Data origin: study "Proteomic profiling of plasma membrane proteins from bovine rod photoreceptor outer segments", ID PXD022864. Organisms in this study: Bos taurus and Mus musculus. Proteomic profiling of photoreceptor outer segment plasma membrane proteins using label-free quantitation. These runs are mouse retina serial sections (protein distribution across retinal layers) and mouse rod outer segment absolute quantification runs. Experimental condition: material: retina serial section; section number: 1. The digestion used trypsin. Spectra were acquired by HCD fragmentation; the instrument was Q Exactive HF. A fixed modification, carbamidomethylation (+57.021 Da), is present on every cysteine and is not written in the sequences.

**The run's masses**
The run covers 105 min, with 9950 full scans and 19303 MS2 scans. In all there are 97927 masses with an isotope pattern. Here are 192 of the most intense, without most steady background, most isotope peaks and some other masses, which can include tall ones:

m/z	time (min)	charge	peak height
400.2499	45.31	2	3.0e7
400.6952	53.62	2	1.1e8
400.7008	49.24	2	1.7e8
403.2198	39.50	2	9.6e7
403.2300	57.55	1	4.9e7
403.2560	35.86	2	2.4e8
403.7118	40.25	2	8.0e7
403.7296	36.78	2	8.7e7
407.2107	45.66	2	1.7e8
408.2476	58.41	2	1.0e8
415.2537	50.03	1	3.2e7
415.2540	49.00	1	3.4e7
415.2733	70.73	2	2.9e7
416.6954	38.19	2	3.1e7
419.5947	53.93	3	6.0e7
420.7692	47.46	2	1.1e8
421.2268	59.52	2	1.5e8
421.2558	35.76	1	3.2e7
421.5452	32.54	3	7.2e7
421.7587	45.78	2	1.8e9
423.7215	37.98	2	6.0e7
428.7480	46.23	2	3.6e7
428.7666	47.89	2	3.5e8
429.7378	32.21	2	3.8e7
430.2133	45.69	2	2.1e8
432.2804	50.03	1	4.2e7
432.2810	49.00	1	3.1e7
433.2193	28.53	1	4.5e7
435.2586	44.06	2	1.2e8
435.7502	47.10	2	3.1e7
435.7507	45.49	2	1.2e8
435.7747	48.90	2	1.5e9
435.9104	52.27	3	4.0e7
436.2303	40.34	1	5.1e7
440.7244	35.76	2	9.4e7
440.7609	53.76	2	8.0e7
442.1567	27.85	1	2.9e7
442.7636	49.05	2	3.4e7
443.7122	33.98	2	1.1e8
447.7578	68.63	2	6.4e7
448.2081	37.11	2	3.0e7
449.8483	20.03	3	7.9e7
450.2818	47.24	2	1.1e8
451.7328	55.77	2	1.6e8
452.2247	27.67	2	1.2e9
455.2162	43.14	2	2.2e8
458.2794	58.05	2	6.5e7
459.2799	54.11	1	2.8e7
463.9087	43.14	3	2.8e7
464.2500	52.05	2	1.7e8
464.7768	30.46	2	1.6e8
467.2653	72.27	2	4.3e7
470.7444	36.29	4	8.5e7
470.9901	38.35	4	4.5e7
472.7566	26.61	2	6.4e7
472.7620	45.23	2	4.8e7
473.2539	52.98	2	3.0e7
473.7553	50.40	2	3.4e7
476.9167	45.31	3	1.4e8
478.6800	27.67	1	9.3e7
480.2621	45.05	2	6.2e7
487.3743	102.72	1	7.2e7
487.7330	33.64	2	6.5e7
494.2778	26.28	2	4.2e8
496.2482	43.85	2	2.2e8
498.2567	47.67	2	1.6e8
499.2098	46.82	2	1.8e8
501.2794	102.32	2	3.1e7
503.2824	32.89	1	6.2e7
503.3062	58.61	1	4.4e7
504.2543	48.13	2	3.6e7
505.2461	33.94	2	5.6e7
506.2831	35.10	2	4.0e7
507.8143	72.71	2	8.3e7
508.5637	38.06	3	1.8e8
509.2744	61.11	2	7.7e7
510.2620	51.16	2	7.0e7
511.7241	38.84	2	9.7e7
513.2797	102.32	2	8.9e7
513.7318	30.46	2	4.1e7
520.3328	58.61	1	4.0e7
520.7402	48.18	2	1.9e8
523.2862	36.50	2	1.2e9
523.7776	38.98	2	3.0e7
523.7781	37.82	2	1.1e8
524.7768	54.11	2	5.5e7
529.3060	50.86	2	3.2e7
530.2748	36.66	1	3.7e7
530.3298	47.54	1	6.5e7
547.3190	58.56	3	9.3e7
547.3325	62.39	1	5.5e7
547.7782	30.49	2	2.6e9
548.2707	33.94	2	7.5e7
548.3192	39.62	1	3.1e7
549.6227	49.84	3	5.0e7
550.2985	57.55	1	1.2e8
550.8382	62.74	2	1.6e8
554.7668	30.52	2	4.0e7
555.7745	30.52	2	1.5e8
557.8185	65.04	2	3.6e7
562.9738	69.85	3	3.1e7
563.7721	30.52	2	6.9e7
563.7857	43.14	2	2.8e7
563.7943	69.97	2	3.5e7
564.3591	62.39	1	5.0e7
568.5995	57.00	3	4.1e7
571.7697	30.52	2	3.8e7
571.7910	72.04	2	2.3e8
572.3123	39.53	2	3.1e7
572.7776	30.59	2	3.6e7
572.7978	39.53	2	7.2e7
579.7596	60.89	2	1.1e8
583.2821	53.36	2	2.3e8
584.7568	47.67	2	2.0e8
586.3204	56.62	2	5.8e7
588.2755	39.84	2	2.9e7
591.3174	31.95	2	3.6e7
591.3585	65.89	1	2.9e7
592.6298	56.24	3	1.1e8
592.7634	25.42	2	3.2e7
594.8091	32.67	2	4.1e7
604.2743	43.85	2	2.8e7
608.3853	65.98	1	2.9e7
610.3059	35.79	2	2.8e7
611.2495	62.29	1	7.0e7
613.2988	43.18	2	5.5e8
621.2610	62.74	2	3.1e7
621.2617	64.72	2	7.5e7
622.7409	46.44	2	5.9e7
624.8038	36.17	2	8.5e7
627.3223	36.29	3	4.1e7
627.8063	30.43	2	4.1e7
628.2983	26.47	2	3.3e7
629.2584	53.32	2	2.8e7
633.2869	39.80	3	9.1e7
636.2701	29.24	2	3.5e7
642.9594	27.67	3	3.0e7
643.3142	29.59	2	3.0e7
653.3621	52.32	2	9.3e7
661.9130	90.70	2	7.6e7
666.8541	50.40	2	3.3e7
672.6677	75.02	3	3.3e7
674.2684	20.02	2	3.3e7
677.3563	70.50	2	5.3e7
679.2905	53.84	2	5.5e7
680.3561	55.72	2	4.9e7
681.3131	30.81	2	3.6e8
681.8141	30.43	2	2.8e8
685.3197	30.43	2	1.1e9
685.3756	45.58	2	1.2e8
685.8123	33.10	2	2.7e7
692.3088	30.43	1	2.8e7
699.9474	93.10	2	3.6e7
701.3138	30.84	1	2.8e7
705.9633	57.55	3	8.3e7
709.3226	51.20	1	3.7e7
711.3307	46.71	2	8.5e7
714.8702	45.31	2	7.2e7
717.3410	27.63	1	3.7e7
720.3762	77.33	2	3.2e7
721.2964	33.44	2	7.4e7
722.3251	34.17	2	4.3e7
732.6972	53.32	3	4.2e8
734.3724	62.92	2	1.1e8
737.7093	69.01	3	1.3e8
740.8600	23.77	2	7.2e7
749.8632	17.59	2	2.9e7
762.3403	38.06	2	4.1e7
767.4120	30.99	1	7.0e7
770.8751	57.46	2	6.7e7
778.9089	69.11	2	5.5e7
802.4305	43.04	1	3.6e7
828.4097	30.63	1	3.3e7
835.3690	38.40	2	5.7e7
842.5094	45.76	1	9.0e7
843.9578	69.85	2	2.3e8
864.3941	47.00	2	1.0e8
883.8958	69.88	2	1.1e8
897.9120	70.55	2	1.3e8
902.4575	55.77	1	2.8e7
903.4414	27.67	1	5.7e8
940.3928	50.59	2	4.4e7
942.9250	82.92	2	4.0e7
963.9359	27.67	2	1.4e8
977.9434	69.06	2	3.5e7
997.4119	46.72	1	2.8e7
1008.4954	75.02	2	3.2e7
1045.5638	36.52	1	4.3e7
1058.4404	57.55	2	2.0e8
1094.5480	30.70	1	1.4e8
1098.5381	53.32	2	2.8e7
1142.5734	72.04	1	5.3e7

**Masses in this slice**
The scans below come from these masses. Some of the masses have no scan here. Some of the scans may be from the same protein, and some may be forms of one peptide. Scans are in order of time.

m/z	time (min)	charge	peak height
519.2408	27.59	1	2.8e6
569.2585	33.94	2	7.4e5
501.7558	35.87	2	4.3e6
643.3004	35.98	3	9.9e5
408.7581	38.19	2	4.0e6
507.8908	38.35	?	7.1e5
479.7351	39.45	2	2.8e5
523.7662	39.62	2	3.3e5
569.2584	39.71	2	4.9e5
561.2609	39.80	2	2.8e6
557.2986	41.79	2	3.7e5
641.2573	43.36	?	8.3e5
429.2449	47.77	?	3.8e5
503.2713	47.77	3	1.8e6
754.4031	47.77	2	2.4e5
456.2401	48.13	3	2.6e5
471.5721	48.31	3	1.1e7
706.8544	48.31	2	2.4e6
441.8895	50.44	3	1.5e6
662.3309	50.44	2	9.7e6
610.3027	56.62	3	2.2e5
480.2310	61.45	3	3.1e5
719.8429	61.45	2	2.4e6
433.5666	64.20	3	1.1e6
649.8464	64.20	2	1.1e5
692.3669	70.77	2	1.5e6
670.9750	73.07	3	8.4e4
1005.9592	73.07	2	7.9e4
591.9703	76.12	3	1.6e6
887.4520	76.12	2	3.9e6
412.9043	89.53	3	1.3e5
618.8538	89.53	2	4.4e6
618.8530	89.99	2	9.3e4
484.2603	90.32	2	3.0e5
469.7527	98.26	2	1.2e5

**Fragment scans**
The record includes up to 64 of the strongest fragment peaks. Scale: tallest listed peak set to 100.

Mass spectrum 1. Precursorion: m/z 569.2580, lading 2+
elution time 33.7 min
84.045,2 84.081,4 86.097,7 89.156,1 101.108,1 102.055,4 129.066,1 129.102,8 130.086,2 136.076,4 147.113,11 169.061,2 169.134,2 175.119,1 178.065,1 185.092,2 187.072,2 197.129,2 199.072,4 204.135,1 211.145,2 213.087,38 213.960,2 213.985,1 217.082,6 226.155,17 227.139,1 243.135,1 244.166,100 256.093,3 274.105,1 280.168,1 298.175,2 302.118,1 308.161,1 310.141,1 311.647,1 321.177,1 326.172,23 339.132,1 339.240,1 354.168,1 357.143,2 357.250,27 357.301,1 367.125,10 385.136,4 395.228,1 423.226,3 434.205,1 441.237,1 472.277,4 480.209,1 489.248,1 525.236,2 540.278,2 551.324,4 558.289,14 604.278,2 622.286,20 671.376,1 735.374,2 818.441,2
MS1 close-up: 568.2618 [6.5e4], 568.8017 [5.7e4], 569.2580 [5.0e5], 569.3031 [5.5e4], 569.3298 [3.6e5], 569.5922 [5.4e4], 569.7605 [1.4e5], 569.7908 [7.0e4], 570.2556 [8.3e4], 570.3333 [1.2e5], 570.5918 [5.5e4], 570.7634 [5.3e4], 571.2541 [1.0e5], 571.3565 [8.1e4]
Interpretation: EGSELPGM[Oxidation]SSK
Certainty: almost certain
Source protein: Interphotoreceptor matrix proteoglycan 1 (Impg1, Q8R1W8)
Fragment matches:
84.05 imm(E-H2O)
84.08 imm(K-NH3)
86.10 imm(L/I)
101.11 imm(K)
102.06 a1
129.10 y1-H2O
130.09 y1-NH3
147.11 y1
169.06 b2-H2O
187.07 b2
256.09 b3-H2O
274.11 b3
311.65 y6++
321.18 y3
385.14 b4-H2O
525.24 y5
558.29 y6-CH4SO
604.28 y6-H2O
622.29 y6
671.38 y7-CH4SO
735.37 y7

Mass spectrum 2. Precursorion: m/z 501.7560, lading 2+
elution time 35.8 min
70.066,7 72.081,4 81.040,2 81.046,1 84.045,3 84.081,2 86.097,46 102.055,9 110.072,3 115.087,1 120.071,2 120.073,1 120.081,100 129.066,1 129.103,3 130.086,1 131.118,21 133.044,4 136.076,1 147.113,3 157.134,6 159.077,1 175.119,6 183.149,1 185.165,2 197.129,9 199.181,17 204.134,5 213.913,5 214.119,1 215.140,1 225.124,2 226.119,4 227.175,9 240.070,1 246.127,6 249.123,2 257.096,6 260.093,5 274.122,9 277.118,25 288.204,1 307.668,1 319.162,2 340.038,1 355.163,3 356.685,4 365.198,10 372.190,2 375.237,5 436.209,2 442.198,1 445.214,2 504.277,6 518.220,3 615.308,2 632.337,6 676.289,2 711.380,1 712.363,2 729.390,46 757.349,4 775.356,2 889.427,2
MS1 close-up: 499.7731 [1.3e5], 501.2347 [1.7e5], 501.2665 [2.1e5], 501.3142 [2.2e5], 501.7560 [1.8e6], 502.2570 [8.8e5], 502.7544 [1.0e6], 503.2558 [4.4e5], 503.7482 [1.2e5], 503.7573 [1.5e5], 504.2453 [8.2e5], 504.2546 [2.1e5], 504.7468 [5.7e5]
Interpretation: ICPQESLR
Certainty: almost certain
Source protein: Interphotoreceptor matrix proteoglycan 1 (Impg1, Q8R1W8)
Fragment matches:
70.07 imm(P)
84.05 imm(E-H2O)
86.10 imm(L/I)
102.06 imm(E)
133.04 imm(C(cam))
175.12 y1
246.13 a2
274.12 b2
288.20 y2
307.67 y5-H2O++
355.16 PQE internal
356.69 y6-NH3++
365.20 y6++
375.24 y3
436.21 y7-H2O++
445.21 y7++
504.28 y4
615.31 y5-NH3
632.34 y5
711.38 y6-H2O
712.36 y6-NH3
729.39 y6
889.43 y7

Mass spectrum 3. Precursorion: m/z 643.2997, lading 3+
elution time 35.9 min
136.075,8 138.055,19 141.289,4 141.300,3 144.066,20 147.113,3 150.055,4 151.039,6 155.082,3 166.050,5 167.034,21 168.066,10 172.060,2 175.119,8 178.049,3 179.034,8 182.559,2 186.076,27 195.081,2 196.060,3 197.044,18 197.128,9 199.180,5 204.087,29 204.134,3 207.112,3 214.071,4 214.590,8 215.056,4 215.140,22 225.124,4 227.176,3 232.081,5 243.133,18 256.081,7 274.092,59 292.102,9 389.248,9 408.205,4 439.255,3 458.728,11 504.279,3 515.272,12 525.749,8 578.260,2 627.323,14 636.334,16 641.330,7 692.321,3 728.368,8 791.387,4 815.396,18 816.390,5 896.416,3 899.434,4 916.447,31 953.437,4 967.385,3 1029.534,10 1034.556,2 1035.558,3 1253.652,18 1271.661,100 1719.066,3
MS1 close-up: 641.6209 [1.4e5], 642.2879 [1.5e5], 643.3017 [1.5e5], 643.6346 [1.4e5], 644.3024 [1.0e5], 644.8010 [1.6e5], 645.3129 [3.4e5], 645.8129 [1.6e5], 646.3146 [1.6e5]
Interpretation: ELITSSHDTIR and O-linked sugar of composition HexNAc1Hex1NeuAc1 (+656.228 Da), position not fixed by the fragments
Certainty: highly likely
Source protein: Interphotoreceptor matrix proteoglycan 1 (Impg1, Q8R1W8)
Fragment matches:
138.06 oxonium HexNAc fragment
144.07 oxonium HexNAc fragment
168.07 oxonium HexNAc-2H2O
175.12 y1
186.08 oxonium HexNAc-H2O
199.18 LI-CO internal
204.09 oxonium HexNAc
215.14 a2
225.12 b2-H2O
227.18 LI internal
243.13 b2
274.09 oxonium NeuAc-H2O
292.10 oxonium NeuAc
389.25 y3
408.21 y7++
439.26 b4-H2O
458.73 y8++
504.28 y4
515.27 y9++
636.33 Y0++
641.33 y5
728.37 y6
815.40 y7
899.43 y8-NH3
916.45 y8
1029.53 y9
1271.66 Y0

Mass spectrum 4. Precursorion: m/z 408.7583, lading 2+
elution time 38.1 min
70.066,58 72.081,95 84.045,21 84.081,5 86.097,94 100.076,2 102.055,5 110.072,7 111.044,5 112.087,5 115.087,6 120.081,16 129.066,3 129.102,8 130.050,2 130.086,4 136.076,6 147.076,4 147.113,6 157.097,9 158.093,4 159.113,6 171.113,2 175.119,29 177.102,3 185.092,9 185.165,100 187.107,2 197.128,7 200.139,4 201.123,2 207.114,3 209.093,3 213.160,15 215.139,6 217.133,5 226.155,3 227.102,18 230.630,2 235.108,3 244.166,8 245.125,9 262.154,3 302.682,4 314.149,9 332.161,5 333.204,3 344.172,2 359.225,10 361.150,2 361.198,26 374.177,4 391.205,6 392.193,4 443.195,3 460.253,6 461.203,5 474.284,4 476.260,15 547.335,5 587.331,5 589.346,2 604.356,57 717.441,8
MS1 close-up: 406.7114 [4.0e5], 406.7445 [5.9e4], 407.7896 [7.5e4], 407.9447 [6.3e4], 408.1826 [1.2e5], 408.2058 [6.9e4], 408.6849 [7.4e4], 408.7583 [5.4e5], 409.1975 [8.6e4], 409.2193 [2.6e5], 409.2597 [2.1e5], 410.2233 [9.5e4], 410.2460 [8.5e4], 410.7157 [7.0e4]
Interpretation: VLGFRPK
Certainty: almost certain
Source protein: Interphotoreceptor matrix proteoglycan 1 (Impg1, Q8R1W8)
Fragment matches:
70.07 imm(P)
72.08 imm(V)
84.08 imm(K-NH3)
86.10 imm(L/I)
112.09 imm(R-NH3)
120.08 imm(F)
129.10 y1-H2O
130.09 y1-NH3
147.11 y1
171.11 LG internal
185.17 a2
213.16 b2
226.16 y2-H2O
244.17 y2
302.68 y5++
359.23 y6++
361.20 GFR internal
474.28 LGFR internal
547.34 y4
587.33 y5-NH3
604.36 y5
717.44 y6

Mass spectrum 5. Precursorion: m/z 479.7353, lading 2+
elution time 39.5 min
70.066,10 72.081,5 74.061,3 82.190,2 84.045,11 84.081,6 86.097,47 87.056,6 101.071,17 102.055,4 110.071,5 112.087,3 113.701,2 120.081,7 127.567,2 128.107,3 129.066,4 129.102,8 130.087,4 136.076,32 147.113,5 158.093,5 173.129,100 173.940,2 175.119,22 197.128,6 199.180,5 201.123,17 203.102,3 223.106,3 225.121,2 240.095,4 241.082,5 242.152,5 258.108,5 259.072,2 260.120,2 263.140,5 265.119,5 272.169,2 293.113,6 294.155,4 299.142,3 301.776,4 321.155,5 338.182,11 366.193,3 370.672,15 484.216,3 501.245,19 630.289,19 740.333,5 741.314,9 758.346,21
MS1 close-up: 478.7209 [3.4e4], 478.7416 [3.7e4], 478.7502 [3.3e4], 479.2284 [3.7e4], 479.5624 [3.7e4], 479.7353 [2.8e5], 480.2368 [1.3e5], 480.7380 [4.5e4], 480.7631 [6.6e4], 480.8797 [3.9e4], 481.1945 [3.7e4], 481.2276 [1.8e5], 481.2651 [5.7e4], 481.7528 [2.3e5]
Interpretation: SLQEYYR
Certainty: almost certain
Source protein: Interphotoreceptor matrix proteoglycan 1 (Impg1, Q8R1W8)
Fragment matches:
84.05 imm(E-H2O)
86.10 imm(L/I)
101.07 imm(Q)
102.06 imm(E)
112.09 imm(R-NH3)
136.08 imm(Y)
158.09 y1-NH3
173.13 a2
175.12 y1
201.12 b2
242.15 LQ internal
258.11 QE internal
265.12 EY-CO internal
293.11 EY internal
321.16 y2-NH3
338.18 y2
370.67 y5-H2O++
484.22 y3-NH3
501.25 y3
630.29 y4
740.33 y5-H2O
741.31 y5-NH3
758.35 y5

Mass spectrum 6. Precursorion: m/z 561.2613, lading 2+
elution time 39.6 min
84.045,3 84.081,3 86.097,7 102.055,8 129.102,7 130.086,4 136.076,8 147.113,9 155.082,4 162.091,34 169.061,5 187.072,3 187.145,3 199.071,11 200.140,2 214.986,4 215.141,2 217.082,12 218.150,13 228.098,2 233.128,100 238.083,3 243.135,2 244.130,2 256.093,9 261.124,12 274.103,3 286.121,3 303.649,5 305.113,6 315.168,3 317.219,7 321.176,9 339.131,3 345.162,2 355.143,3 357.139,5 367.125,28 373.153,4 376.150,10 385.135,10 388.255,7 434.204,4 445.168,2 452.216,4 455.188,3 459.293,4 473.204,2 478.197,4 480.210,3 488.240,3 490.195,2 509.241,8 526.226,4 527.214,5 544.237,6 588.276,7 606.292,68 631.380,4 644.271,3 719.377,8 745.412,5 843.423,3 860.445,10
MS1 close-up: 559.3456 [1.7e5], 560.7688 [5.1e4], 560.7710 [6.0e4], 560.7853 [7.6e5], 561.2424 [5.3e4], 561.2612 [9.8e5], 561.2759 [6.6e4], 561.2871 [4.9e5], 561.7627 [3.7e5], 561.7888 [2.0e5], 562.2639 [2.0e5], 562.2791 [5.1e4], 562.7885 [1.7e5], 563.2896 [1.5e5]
Relative to scan 1, this peptide measures about 15.99 Da lighter. Recurring here: scan 1's b2, b3, y1 and y3. Shifted by that mass, divided by the ion's charge: that scan's y5 to 509.24, y6 to 606.29, y6++ to 303.65, y7 to 719.38.
Interpretation: EGSELPGMSSK
Certainty: almost certain
Source protein: Interphotoreceptor matrix proteoglycan 1 (Impg1, Q8R1W8)
Fragment matches:
84.05 imm(E-H2O)
84.08 imm(K-NH3)
86.10 imm(L/I)
102.06 a1
129.10 y1-H2O
130.09 y1-NH3
147.11 y1
169.06 b2-H2O
187.07 b2
256.09 b3-H2O
274.10 b3
286.12 PGM internal
303.65 y6++
321.18 y3
373.15 PGMS internal
385.14 b4-H2O
434.20 y4-H2O
452.22 y4
509.24 y5
588.28 y6-H2O
606.29 y6
719.38 y7

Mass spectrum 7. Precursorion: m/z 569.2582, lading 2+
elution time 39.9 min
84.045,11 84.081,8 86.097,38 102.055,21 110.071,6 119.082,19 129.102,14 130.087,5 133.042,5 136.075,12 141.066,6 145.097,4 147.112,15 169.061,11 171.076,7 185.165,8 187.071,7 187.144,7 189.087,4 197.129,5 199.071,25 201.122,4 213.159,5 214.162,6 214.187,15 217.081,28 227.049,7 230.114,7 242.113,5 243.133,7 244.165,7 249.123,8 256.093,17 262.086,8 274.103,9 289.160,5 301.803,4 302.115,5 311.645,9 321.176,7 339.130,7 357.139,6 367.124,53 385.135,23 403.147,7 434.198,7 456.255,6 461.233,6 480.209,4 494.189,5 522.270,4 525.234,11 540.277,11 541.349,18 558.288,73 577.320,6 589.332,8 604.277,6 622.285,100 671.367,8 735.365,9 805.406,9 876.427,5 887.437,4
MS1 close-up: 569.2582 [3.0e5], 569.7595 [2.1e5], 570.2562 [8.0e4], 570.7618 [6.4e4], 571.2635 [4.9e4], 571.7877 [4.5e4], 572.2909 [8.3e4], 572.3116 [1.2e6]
Same precursor as scan 1, but 6 min later. Shared peaks include that scan's b2, b3, y1, y3, y5, y6, y6++ and y7.
Interpretation: EGSELPGM[Oxidation]SSK
Certainty: almost certain
Source protein: Interphotoreceptor matrix proteoglycan 1 (Impg1, Q8R1W8)
Fragment matches:
84.05 imm(E-H2O)
84.08 imm(K-NH3)
86.10 imm(L/I)
102.06 a1
129.10 y1-H2O
130.09 y1-NH3
147.11 y1
169.06 b2-H2O
187.07 b2
256.09 b3-H2O
274.10 b3
302.12 PGM[Oxidation] internal
311.65 y6++
321.18 y3
385.14 b4-H2O
403.15 b4
461.23 y5-CH4SO
525.23 y5
558.29 y6-CH4SO
604.28 y6-H2O
622.29 y6
671.37 y7-CH4SO
735.37 y7

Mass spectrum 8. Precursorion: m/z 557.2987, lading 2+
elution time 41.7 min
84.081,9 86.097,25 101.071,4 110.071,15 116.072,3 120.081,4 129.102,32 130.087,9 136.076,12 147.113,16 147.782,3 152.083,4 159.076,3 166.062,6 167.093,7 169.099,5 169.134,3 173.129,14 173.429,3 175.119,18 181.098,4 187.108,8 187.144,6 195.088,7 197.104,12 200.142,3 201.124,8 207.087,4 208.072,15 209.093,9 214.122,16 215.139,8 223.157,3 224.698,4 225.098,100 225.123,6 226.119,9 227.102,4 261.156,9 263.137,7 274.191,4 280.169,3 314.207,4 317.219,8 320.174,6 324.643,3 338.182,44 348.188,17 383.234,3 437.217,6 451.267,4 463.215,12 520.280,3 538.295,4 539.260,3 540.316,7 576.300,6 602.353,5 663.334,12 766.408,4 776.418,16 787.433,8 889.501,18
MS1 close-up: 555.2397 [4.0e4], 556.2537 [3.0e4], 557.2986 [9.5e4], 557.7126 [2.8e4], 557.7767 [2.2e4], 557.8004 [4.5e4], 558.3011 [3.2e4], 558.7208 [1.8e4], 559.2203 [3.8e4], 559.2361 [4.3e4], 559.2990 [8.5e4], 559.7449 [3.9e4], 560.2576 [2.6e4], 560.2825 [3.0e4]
Interpretation: SHLLSLDSNK
Certainty: almost certain
Source protein: Interphotoreceptor matrix proteoglycan 1 (Impg1, Q8R1W8)
Fragment matches:
84.08 imm(K-NH3)
86.10 imm(L/I)
110.07 imm(H)
129.10 y1-H2O
130.09 y1-NH3
147.11 y1
173.13 LS-CO internal
197.10 a2
201.12 LS internal
207.09 b2-H2O
225.10 b2
261.16 y2
314.21 LLS internal
320.17 b3-H2O
338.18 b3
348.19 y3
451.27 b4
463.22 y4
538.30 b5
576.30 y5
663.33 y6
766.41 b7
776.42 y7
889.50 y8

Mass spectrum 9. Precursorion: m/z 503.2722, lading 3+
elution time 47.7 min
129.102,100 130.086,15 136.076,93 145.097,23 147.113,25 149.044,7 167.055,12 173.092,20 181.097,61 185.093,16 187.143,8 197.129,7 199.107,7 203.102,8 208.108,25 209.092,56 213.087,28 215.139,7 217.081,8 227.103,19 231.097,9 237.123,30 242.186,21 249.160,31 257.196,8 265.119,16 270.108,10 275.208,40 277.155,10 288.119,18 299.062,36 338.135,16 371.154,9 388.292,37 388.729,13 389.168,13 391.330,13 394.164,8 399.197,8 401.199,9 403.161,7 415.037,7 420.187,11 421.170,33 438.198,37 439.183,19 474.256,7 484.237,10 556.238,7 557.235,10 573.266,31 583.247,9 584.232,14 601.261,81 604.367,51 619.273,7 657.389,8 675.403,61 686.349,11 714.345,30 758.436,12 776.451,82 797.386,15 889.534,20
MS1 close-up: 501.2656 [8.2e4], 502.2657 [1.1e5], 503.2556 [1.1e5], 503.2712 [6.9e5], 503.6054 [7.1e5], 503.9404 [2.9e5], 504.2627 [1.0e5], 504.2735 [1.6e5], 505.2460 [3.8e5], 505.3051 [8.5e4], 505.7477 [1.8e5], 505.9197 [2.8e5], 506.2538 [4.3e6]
Interpretation: QPETYLTATDLKK
Certainty: almost certain
Source protein: Interphotoreceptor matrix proteoglycan 1 (Impg1, Q8R1W8)
Fragment matches:
129.10 y1-H2O
130.09 y1-NH3
136.08 imm(Y)
145.10 TA-CO internal
147.11 y1
173.09 TA internal
187.14 LT-CO internal
197.13 LT-H2O internal
199.11 PE-CO internal
203.10 ET-CO internal
208.11 b2-H2O
209.09 b2-NH3
213.09 ET-H2O internal
215.14 LT internal
217.08 TD internal
227.10 PE internal
231.10 ET internal
237.12 TY-CO internal
242.19 LK internal
249.16 YL-CO internal
257.20 y2-H2O
265.12 TY internal
270.11 ATD-H2O internal
275.21 y2
277.16 YL internal
288.12 ATD internal
338.14 b3-NH3
388.29 y3
388.73 y7++
389.17 TATD internal
394.16 ETY internal
438.20 b4-H2O
439.18 b4-NH3
601.26 b5-H2O
604.37 y5
619.27 b5
657.39 y6-H2O
675.40 y6
714.35 b6-H2O
758.44 y7-H2O
776.45 y7
889.53 y8

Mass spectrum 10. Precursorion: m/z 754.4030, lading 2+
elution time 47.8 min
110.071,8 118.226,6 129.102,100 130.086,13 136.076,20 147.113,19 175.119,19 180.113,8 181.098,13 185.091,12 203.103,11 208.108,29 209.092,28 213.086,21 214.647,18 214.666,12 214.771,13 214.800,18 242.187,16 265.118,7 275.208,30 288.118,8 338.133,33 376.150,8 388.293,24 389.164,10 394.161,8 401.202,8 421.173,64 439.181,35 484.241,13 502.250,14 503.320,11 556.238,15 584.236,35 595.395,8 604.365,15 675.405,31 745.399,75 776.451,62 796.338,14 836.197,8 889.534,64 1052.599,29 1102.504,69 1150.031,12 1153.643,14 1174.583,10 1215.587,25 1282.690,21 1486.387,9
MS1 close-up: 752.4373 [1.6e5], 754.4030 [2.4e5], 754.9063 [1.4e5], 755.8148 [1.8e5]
The same neutral mass as scan 9, in a different charge state and at about the same time. The peaks in common include scan 9's y1, y2, y3, y5, y6, y7 and y8.
Interpretation: QPETYLTATDLKK
Certainty: almost certain
Source protein: Interphotoreceptor matrix proteoglycan 1 (Impg1, Q8R1W8)
Fragment matches:
129.10 y1-H2O
130.09 y1-NH3
136.08 imm(Y)
147.11 y1
208.11 b2-H2O
209.09 b2-NH3
242.19 LK internal
265.12 TY internal
275.21 y2
288.12 ATD internal
338.13 b3-NH3
376.15 ETY-H2O internal
388.29 y3
389.16 TATD internal
394.16 ETY internal
401.20 ATDL internal
439.18 b4-NH3
503.32 y4
604.37 y5
675.41 y6
745.40 precursor-H2O++
776.45 y7
889.53 y8
1052.60 y9
1102.50 b10-H2O
1153.64 y10
1215.59 b11-H2O
1282.69 y11

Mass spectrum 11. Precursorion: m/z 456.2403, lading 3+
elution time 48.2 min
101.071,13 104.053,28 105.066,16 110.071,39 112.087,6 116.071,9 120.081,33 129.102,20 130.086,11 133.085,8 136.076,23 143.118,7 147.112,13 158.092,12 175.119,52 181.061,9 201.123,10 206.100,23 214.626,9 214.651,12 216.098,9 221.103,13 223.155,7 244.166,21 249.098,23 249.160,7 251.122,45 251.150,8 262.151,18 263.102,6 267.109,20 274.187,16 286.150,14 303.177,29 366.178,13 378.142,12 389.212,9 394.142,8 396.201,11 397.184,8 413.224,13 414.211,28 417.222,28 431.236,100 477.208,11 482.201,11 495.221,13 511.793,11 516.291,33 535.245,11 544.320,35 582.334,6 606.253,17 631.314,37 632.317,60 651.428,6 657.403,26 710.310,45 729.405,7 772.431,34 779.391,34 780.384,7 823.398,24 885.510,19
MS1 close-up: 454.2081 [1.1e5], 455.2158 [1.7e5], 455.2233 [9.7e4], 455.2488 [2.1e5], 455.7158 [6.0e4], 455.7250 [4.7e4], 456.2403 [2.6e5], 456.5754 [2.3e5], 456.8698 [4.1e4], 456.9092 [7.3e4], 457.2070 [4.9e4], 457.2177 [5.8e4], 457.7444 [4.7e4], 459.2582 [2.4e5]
Interpretation: SQEHLDLLQQR
Certainty: almost certain
Source protein: Interphotoreceptor matrix proteoglycan 1 (Impg1, Q8R1W8)
Fragment matches:
101.07 imm(Q)
110.07 imm(H)
112.09 imm(R-NH3)
158.09 y1-NH3
175.12 y1
216.10 b2
286.15 y2-NH3
303.18 y2
366.18 HLD internal
413.22 y3-H2O
414.21 y3-NH3
431.24 y3
482.20 b4
495.22 EHLD internal
511.79 y8++
544.32 y4
657.40 y5
710.31 b6
772.43 y6
823.40 b7
885.51 y7

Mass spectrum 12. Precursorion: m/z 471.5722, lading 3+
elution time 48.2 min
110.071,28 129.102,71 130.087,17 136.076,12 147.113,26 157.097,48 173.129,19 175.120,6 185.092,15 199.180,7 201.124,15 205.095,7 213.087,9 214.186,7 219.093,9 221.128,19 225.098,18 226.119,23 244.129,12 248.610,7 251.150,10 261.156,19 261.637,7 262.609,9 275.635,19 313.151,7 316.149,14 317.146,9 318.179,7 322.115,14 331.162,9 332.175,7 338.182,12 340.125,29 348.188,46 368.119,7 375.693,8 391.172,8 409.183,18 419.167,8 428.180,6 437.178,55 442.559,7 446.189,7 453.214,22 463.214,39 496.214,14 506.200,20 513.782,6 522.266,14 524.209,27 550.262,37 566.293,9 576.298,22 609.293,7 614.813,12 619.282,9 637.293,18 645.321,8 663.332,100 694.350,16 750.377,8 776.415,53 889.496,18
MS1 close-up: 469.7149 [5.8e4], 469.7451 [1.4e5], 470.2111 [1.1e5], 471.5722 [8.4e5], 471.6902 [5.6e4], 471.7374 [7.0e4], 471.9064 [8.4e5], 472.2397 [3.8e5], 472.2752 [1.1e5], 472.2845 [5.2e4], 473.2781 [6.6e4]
Compared with scan 8, the neutral mass is about 299.11 Da heavier. Recurring here: scan 8's y1, y2, y3, y4, y5, y6, y7 and y8. Moved by the same mass: that scan's b2 to 524.21 (b5 here), b3 to 637.29 (b6 here), b4 to 750.38 (b7 here).
Interpretation: SPDSHLLSLDSNK
Certainty: almost certain
Source protein: Interphotoreceptor matrix proteoglycan 1 (Impg1, Q8R1W8)
Fragment matches:
110.07 imm(H)
129.10 y1-H2O
130.09 y1-NH3
147.11 y1
157.10 a2
173.13 LS-CO internal
185.09 b2
201.12 LS internal
213.09 PD internal
225.10 SH internal
244.13 y2-NH3
251.15 HL internal
261.16 y2
262.61 b5++
316.15 SLD internal
322.12 DSH-H2O internal
331.16 y3-NH3
338.18 SHL internal
340.13 DSH internal
348.19 y3
375.69 b7++
437.18 PDSH internal
442.56 y12+++
446.19 y4-NH3
463.21 y4
496.21 a5
506.20 b5-H2O
513.78 y9++
524.21 b5
550.26 PDSHL internal
576.30 y5
614.81 y11++
619.28 b6-H2O
637.29 b6
645.32 y6-H2O
663.33 y6
750.38 b7
776.42 y7
889.50 y8

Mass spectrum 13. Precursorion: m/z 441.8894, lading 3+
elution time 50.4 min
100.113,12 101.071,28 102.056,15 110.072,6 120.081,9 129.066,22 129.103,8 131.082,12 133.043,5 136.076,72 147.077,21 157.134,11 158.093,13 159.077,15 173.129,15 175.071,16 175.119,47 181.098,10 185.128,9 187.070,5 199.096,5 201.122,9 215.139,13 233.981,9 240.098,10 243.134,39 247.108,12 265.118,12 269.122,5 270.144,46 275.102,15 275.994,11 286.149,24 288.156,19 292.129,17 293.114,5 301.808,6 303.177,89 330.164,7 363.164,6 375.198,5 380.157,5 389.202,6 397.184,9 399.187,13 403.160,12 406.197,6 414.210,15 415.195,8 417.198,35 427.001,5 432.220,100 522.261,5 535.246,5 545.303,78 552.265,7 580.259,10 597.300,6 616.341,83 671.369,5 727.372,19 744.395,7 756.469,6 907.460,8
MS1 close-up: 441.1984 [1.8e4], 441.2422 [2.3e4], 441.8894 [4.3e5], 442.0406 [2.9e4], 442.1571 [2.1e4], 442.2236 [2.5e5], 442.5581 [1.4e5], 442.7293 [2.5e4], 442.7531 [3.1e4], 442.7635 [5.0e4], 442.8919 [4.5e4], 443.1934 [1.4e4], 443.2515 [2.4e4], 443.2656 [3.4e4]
Interpretation: SSLEYQALEQR
Certainty: almost certain
Source protein: Interphotoreceptor matrix proteoglycan 1 (Impg1, Q8R1W8)
Fragment matches:
101.07 imm(Q)
102.06 imm(E)
136.08 imm(Y)
147.08 a2
157.13 AL-CO internal
158.09 y1-NH3
173.13 SL-CO internal
175.07 b2
175.12 y1
185.13 AL internal
201.12 SL internal
215.14 LE-CO internal
243.13 LE internal
265.12 EY-CO internal
270.14 b3-H2O
275.10 EY-H2O internal
286.15 y2-NH3
288.16 b3
292.13 YQ internal
293.11 EY internal
303.18 y2
330.16 SLE internal
363.16 YQA internal
389.20 a4
399.19 b4-H2O
406.20 LEY internal
414.21 y3-H2O
415.20 y3-NH3
417.20 b4
432.22 y3
545.30 y4
552.27 a5
580.26 b5
616.34 y5
727.37 y6-NH3
744.40 y6
907.46 y7

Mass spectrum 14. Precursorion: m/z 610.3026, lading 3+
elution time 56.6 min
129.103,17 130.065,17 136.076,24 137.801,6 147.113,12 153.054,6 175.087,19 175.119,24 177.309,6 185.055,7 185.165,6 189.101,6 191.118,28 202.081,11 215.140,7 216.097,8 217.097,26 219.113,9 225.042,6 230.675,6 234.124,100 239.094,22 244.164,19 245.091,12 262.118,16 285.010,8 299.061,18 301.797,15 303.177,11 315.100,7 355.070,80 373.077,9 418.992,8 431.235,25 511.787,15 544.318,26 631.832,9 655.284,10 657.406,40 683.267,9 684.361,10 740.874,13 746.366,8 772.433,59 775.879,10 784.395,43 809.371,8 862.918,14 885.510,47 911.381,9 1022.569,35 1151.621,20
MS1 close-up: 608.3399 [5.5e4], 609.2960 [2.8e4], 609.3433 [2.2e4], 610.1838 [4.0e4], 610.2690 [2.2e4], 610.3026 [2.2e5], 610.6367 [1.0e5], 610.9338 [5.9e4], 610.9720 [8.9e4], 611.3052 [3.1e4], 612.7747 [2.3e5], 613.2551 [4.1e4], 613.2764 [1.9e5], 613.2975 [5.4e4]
Against scan 11, this peptide measures about 462.19 Da heavier. The peaks in common include that scan's y1, y2, y3, y4, y5, y6, y7 and y8++.
Interpretation: NFSNSQEHLDLLQQR
Certainty: almost certain
Source protein: Interphotoreceptor matrix proteoglycan 1 (Impg1, Q8R1W8)
Fragment matches:
175.12 y1
202.08 SN internal
216.10 SQ internal
234.12 a2
245.09 b2-NH3
262.12 b2
303.18 y2
431.24 y3
511.79 y8++
544.32 y4
631.83 y10-NH3++
657.41 y5
740.87 y12++
772.43 y6
775.88 y13-NH3++
784.40 y13++
885.51 y7
1022.57 y8
1151.62 y9

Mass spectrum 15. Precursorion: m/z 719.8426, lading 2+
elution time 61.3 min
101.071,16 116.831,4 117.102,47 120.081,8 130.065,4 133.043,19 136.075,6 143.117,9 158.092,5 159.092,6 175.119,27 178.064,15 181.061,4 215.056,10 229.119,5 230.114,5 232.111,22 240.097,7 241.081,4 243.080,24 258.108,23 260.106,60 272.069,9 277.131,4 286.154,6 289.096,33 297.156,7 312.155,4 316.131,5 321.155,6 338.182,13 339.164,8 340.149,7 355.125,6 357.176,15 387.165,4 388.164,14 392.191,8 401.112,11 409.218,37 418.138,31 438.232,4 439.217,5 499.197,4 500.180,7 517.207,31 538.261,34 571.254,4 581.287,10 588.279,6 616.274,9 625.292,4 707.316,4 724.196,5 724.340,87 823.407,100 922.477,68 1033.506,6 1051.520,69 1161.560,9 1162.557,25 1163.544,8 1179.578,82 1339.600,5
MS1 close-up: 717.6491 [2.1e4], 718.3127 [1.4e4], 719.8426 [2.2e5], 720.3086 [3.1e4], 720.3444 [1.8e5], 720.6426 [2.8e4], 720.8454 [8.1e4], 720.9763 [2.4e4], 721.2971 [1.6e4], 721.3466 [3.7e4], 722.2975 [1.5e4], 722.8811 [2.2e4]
Interpretation: VCQEVVWEAYR
Certainty: almost certain
Source protein: Interphotoreceptor matrix proteoglycan 1 (Impg1, Q8R1W8)
Fragment matches:
101.07 imm(Q)
133.04 imm(C(cam))
136.08 imm(Y)
158.09 y1-NH3
159.09 imm(W)
175.12 y1
229.12 EV internal
230.11 QE-CO internal
232.11 a2
240.10 QE-H2O internal
258.11 QE internal
260.11 b2
286.15 VW internal
289.10 CQ internal
316.13 WE internal
321.16 y2-NH3
338.18 y2
339.16 QEV-H2O internal
357.18 QEV internal
387.17 WEA internal
388.16 b3
392.19 y3-NH3
409.22 y3
418.14 CQE internal
499.20 b4-H2O
500.18 b4-NH3
517.21 b4
538.26 y4
581.29 y9-H2O++
588.28 a5
616.27 b5
707.32 y5-NH3
724.34 y5
823.41 y6
922.48 y7
1033.51 y8-H2O
1051.52 y8
1161.56 y9-H2O
1162.56 y9-NH3
1179.58 y9
1339.60 y10

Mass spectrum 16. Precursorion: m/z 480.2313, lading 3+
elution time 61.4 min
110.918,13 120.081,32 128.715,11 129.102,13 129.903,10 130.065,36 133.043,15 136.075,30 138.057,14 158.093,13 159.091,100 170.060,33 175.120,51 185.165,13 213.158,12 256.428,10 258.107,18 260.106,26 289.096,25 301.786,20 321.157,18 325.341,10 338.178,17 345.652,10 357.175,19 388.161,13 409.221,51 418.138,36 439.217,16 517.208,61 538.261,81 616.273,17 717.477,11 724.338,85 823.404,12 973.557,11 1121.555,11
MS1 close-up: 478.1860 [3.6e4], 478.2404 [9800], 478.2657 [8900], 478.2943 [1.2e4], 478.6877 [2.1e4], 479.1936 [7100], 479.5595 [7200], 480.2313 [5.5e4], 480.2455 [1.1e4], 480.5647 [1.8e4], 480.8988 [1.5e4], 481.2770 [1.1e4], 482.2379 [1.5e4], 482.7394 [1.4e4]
Same neutral mass as scan 15, at another charge and at about the same time. Recurring here: scan 15's b4, b5, y1, y2, y3, y4, y5 and y6.
Interpretation: VCQEVVWEAYR
Certainty: almost certain
Source protein: Interphotoreceptor matrix proteoglycan 1 (Impg1, Q8R1W8)
Fragment matches:
133.04 imm(C(cam))
136.08 imm(Y)
158.09 y1-NH3
159.09 imm(W)
175.12 y1
258.11 QE internal
260.11 b2
289.10 CQ internal
321.16 y2-NH3
338.18 y2
357.18 QEV internal
388.16 b3
409.22 y3
418.14 CQE internal
517.21 b4
538.26 y4
616.27 b5
724.34 y5
823.40 y6

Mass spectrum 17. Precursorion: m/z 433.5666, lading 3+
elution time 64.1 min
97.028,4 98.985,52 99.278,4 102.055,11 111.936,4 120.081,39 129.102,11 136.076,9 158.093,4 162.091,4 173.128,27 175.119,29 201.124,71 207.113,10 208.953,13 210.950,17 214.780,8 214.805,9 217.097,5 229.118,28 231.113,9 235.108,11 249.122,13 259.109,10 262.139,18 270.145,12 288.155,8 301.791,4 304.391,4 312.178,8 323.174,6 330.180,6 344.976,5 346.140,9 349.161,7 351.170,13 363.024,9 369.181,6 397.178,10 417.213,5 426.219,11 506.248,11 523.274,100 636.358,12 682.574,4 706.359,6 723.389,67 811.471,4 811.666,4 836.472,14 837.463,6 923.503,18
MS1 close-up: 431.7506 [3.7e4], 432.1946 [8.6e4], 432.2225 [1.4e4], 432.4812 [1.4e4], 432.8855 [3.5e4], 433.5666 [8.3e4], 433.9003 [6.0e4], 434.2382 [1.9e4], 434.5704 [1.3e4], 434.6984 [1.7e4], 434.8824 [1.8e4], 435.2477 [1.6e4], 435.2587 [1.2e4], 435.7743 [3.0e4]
Interpretation: VEFSISLPNHR
Certainty: almost certain
Source protein: Interphotoreceptor matrix proteoglycan 1 (Impg1, Q8R1W8)
Fragment matches:
102.06 imm(E)
120.08 imm(F)
158.09 y1-NH3
175.12 y1
201.12 a2
207.11 FS-CO internal
217.10 FS-H2O internal
229.12 b2
235.11 FS internal
262.14 y4++
270.15 SIS-H2O internal
288.16 SIS internal
312.18 y2
349.16 PNH internal
426.22 y3
506.25 y4-NH3
523.27 y4
636.36 y5
706.36 y6-NH3
723.39 y6
836.47 y7
923.50 y8

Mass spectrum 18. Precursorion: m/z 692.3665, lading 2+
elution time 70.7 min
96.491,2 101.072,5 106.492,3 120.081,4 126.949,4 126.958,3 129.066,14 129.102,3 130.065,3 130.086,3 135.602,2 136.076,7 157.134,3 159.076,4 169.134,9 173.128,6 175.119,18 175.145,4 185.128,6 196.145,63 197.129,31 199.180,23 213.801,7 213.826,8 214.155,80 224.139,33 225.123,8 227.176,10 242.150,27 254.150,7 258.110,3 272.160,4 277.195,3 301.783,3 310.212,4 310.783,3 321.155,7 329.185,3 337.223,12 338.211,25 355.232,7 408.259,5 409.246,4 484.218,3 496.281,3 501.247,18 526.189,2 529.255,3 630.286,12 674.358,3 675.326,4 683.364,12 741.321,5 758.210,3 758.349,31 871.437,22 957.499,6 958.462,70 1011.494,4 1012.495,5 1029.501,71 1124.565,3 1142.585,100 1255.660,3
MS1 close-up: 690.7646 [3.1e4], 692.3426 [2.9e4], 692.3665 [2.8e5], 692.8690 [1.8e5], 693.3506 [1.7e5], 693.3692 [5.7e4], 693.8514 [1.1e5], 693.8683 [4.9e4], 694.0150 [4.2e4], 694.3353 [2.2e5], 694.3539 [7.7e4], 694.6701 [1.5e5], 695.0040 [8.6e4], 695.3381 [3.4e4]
Compared with scan 5, this peptide measures about 425.26 Da heavier. Recurring here: scan 5's y1, y3, y4 and y5.
Interpretation: QILASLQEYYR
Certainty: almost certain
Source protein: Interphotoreceptor matrix proteoglycan 1 (Impg1, Q8R1W8)
Fragment matches:
101.07 a1
136.08 imm(Y)
157.13 LA-CO internal
159.08 AS internal
175.12 y1
185.13 LA internal
199.18 IL-CO internal
214.16 a2
224.14 b2-H2O
225.12 b2-NH3
227.18 IL internal
242.15 b2
254.15 LAS-H2O internal
258.11 QE internal
272.16 LAS internal
321.16 y2-NH3
337.22 b3-H2O
338.21 b3-NH3
355.23 b3
408.26 b4-H2O
409.25 b4-NH3
484.22 y3-NH3
496.28 b5-NH3
501.25 y3
630.29 y4
683.36 precursor-H2O++
741.32 y5-NH3
758.35 y5
871.44 y6
958.46 y7
1011.49 y8-H2O
1029.50 y8
1124.57 y9-H2O
1142.59 y9
1255.66 y10

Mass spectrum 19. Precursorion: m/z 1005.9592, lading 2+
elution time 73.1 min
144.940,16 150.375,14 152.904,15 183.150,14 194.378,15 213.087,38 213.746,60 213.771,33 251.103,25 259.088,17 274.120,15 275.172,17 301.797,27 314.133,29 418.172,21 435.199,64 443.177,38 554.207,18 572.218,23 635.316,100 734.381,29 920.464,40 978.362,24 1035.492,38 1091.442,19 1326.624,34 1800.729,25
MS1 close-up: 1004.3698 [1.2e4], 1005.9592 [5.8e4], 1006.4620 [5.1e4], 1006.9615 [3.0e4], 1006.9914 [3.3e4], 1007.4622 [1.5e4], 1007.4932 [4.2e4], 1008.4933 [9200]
Interpretation: IPDTEEYQDWVSLCQK
Certainty: highly likely
Source protein: Interphotoreceptor matrix proteoglycan 1 (Impg1, Q8R1W8)
Fragment matches:
183.15 a2
213.09 PD internal
274.12 LC internal
275.17 y2
314.13 PDT internal
418.17 y3-NH3
435.20 y3
443.18 PDTE internal
572.22 PDTEE internal
635.32 y5
734.38 y6
920.46 y7
1035.49 y8
1091.44 b9
1326.62 y10

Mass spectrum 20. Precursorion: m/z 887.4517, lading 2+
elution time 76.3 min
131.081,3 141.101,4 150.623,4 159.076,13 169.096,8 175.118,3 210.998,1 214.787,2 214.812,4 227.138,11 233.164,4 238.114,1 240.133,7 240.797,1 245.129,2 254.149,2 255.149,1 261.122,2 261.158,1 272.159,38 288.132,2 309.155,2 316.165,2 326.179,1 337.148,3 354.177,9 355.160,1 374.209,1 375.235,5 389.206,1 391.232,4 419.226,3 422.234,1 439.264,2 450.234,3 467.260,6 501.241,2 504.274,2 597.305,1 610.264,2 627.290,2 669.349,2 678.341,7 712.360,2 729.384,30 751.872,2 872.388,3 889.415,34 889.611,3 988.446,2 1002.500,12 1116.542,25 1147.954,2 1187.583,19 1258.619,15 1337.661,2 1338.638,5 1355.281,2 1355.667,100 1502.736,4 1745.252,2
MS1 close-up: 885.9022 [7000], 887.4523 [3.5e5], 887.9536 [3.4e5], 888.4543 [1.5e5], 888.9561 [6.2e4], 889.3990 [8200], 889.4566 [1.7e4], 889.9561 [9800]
Relative to scan 2, this peptide measures about 771.39 Da heavier. The peaks in common include scan 2's y1, y3, y4, y6 and y7.
Interpretation: SALFPAANICPQESLR
Certainty: almost certain
Source protein: Interphotoreceptor matrix proteoglycan 1 (Impg1, Q8R1W8)
Fragment matches:
131.08 a2
141.10 PA-CO internal
159.08 b2
169.10 PA internal
175.12 y1
233.16 LF-CO internal
240.13 PAA internal
245.13 FP internal
254.15 b3-H2O
261.16 LF internal
272.16 b3
316.17 FPA internal
337.15 PQE-H2O internal
354.18 PAAN internal
355.16 PQE internal
375.24 y3
391.23 a4
419.23 b4
467.26 PAANI internal
504.27 y4
627.29 PAANIC internal
678.34 y12++
712.36 y6-NH3
729.38 y6
751.87 y13++
872.39 y7-NH3
889.42 y7
1002.50 y8
1116.54 y9
1187.58 y10
1258.62 y11
1337.66 y12-H2O
1338.64 y12-NH3
1355.67 y12
1502.74 y13

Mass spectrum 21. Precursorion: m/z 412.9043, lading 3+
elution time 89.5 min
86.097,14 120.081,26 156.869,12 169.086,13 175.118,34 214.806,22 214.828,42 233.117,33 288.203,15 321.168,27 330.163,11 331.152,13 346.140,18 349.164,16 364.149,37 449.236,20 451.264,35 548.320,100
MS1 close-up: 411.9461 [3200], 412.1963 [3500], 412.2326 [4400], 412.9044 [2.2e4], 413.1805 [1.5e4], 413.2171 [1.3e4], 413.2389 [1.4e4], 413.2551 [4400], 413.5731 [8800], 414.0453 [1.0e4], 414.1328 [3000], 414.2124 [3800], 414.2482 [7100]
Interpretation: FTDLLVPYLR
Certainty: almost certain
Source protein: Interphotoreceptor matrix proteoglycan 1 (Impg1, Q8R1W8)
Fragment matches:
86.10 imm(L/I)
120.08 imm(F)
175.12 y1
288.20 y2
330.16 TDL internal
346.14 b3-H2O
364.15 b3
451.26 y3
548.32 y4

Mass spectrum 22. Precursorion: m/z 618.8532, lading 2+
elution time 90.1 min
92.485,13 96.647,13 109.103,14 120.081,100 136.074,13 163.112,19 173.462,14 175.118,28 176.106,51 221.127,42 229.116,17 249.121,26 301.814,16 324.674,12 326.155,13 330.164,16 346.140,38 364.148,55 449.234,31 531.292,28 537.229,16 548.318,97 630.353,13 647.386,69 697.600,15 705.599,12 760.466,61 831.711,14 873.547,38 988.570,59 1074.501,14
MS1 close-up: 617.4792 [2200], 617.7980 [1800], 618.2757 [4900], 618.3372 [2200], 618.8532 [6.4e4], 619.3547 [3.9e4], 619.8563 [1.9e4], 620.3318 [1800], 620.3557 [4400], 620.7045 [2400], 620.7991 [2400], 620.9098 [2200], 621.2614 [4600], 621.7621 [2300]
Same neutral mass as scan 21, at another charge. The peaks in common include scan 21's b3, y1 and y4.
Interpretation: FTDLLVPYLR
Certainty: almost certain
Source protein: Interphotoreceptor matrix proteoglycan 1 (Impg1, Q8R1W8)
Fragment matches:
120.08 imm(F)
136.07 imm(Y)
175.12 y1
221.13 a2
229.12 DL internal
249.12 b2
330.16 TDL internal
346.14 b3-H2O
364.15 b3
531.29 y4-NH3
548.32 y4
630.35 y5-NH3
647.39 y5
760.47 y6
873.55 y7
988.57 y8

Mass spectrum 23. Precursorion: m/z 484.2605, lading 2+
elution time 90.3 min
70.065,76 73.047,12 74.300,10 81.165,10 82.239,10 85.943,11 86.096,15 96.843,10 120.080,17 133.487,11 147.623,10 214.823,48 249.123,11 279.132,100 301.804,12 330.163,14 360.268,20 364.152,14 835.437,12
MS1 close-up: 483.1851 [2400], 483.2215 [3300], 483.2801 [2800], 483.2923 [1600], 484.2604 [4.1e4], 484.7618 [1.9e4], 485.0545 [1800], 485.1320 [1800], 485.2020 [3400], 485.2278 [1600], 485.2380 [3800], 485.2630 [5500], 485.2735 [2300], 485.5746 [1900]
Interpretation: FTDLLVPY
Certainty: less likely
Source protein: Interphotoreceptor matrix proteoglycan 1 (Impg1, Q8R1W8), if the peptide is right
Fragment matches:
70.07 imm(P)
86.10 imm(L/I)
120.08 imm(F)
249.12 b2
279.13 y2
364.15 b3

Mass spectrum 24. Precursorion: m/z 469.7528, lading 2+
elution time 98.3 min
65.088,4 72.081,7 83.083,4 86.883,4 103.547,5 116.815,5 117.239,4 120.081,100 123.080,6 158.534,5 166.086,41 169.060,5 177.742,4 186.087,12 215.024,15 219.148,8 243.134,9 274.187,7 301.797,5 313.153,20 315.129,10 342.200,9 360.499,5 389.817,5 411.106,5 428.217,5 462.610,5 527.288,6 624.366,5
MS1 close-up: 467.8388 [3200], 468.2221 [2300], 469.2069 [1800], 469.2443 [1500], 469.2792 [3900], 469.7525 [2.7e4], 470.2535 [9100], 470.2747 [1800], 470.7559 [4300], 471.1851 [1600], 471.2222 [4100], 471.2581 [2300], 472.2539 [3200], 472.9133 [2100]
Interpretation: GQELVVFF
Certainty: almost certain
Source protein: Interphotoreceptor matrix proteoglycan 1 (Impg1, Q8R1W8)
Fragment matches:
72.08 imm(V)
120.08 imm(F)
166.09 y1
169.06 b2-NH3
186.09 b2
243.13 EL internal
313.15 y2
315.13 b3
342.20 ELV internal
428.22 b4

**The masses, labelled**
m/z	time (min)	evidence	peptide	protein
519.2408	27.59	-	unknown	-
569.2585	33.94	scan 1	EGSELPGM[Oxidation]SSK	Impg1
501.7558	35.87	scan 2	ICPQESLR	Impg1
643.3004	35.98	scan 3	ELITSSHDTIR and O-linked sugar of composition HexNAc1Hex1NeuAc1 (+656.228 Da), position not fixed by the fragments	Impg1
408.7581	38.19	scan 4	VLGFRPK	Impg1
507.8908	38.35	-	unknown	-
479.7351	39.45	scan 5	SLQEYYR	Impg1
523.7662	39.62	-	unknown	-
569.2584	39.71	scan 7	EGSELPGM[Oxidation]SSK	Impg1
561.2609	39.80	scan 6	EGSELPGMSSK	Impg1
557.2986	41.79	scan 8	SHLLSLDSNK	Impg1
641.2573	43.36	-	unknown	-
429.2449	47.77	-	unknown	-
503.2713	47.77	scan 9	QPETYLTATDLKK	Impg1
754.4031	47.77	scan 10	QPETYLTATDLKK	Impg1
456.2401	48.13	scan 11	SQEHLDLLQQR	Impg1
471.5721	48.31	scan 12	SPDSHLLSLDSNK	Impg1
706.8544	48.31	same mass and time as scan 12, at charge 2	SPDSHLLSLDSNK	Impg1
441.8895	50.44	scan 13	SSLEYQALEQR	Impg1
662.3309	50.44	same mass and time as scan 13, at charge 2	SSLEYQALEQR	Impg1
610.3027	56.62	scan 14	NFSNSQEHLDLLQQR	Impg1
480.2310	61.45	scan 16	VCQEVVWEAYR	Impg1
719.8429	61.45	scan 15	VCQEVVWEAYR	Impg1
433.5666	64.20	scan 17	VEFSISLPNHR	Impg1
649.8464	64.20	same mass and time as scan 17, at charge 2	VEFSISLPNHR	Impg1
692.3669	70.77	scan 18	QILASLQEYYR	Impg1
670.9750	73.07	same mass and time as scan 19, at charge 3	IPDTEEYQDWVSLCQK	Impg1
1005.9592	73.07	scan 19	IPDTEEYQDWVSLCQK	Impg1
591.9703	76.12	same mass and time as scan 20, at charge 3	SALFPAANICPQESLR	Impg1
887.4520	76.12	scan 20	SALFPAANICPQESLR	Impg1
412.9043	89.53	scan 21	FTDLLVPYLR	Impg1
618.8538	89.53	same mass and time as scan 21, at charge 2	FTDLLVPYLR	Impg1
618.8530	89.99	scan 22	FTDLLVPYLR	Impg1
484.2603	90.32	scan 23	FTDLLVPY (only a guess)	Impg1, if the peptide is right
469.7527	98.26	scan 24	GQELVVFF	Impg1

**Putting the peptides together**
- Scans 1, 2, 3, 4, 5, 6, 7, 8, 9, 10, 11, 12, 13, 14, 15, 16, 17, 18, 19, 20, 21, 22 and 24: 18 peptides of Interphotoreceptor matrix proteoglycan 1 (Impg1, Q8R1W8). These scans cover residues 71-97, 100-110, 116-131, 142-156, 239-249, 288-294, 320-332, 347-359, 425-435, 511-521, 574-581 and 598-618 of its 798 residues. Scan 23 may belong here too.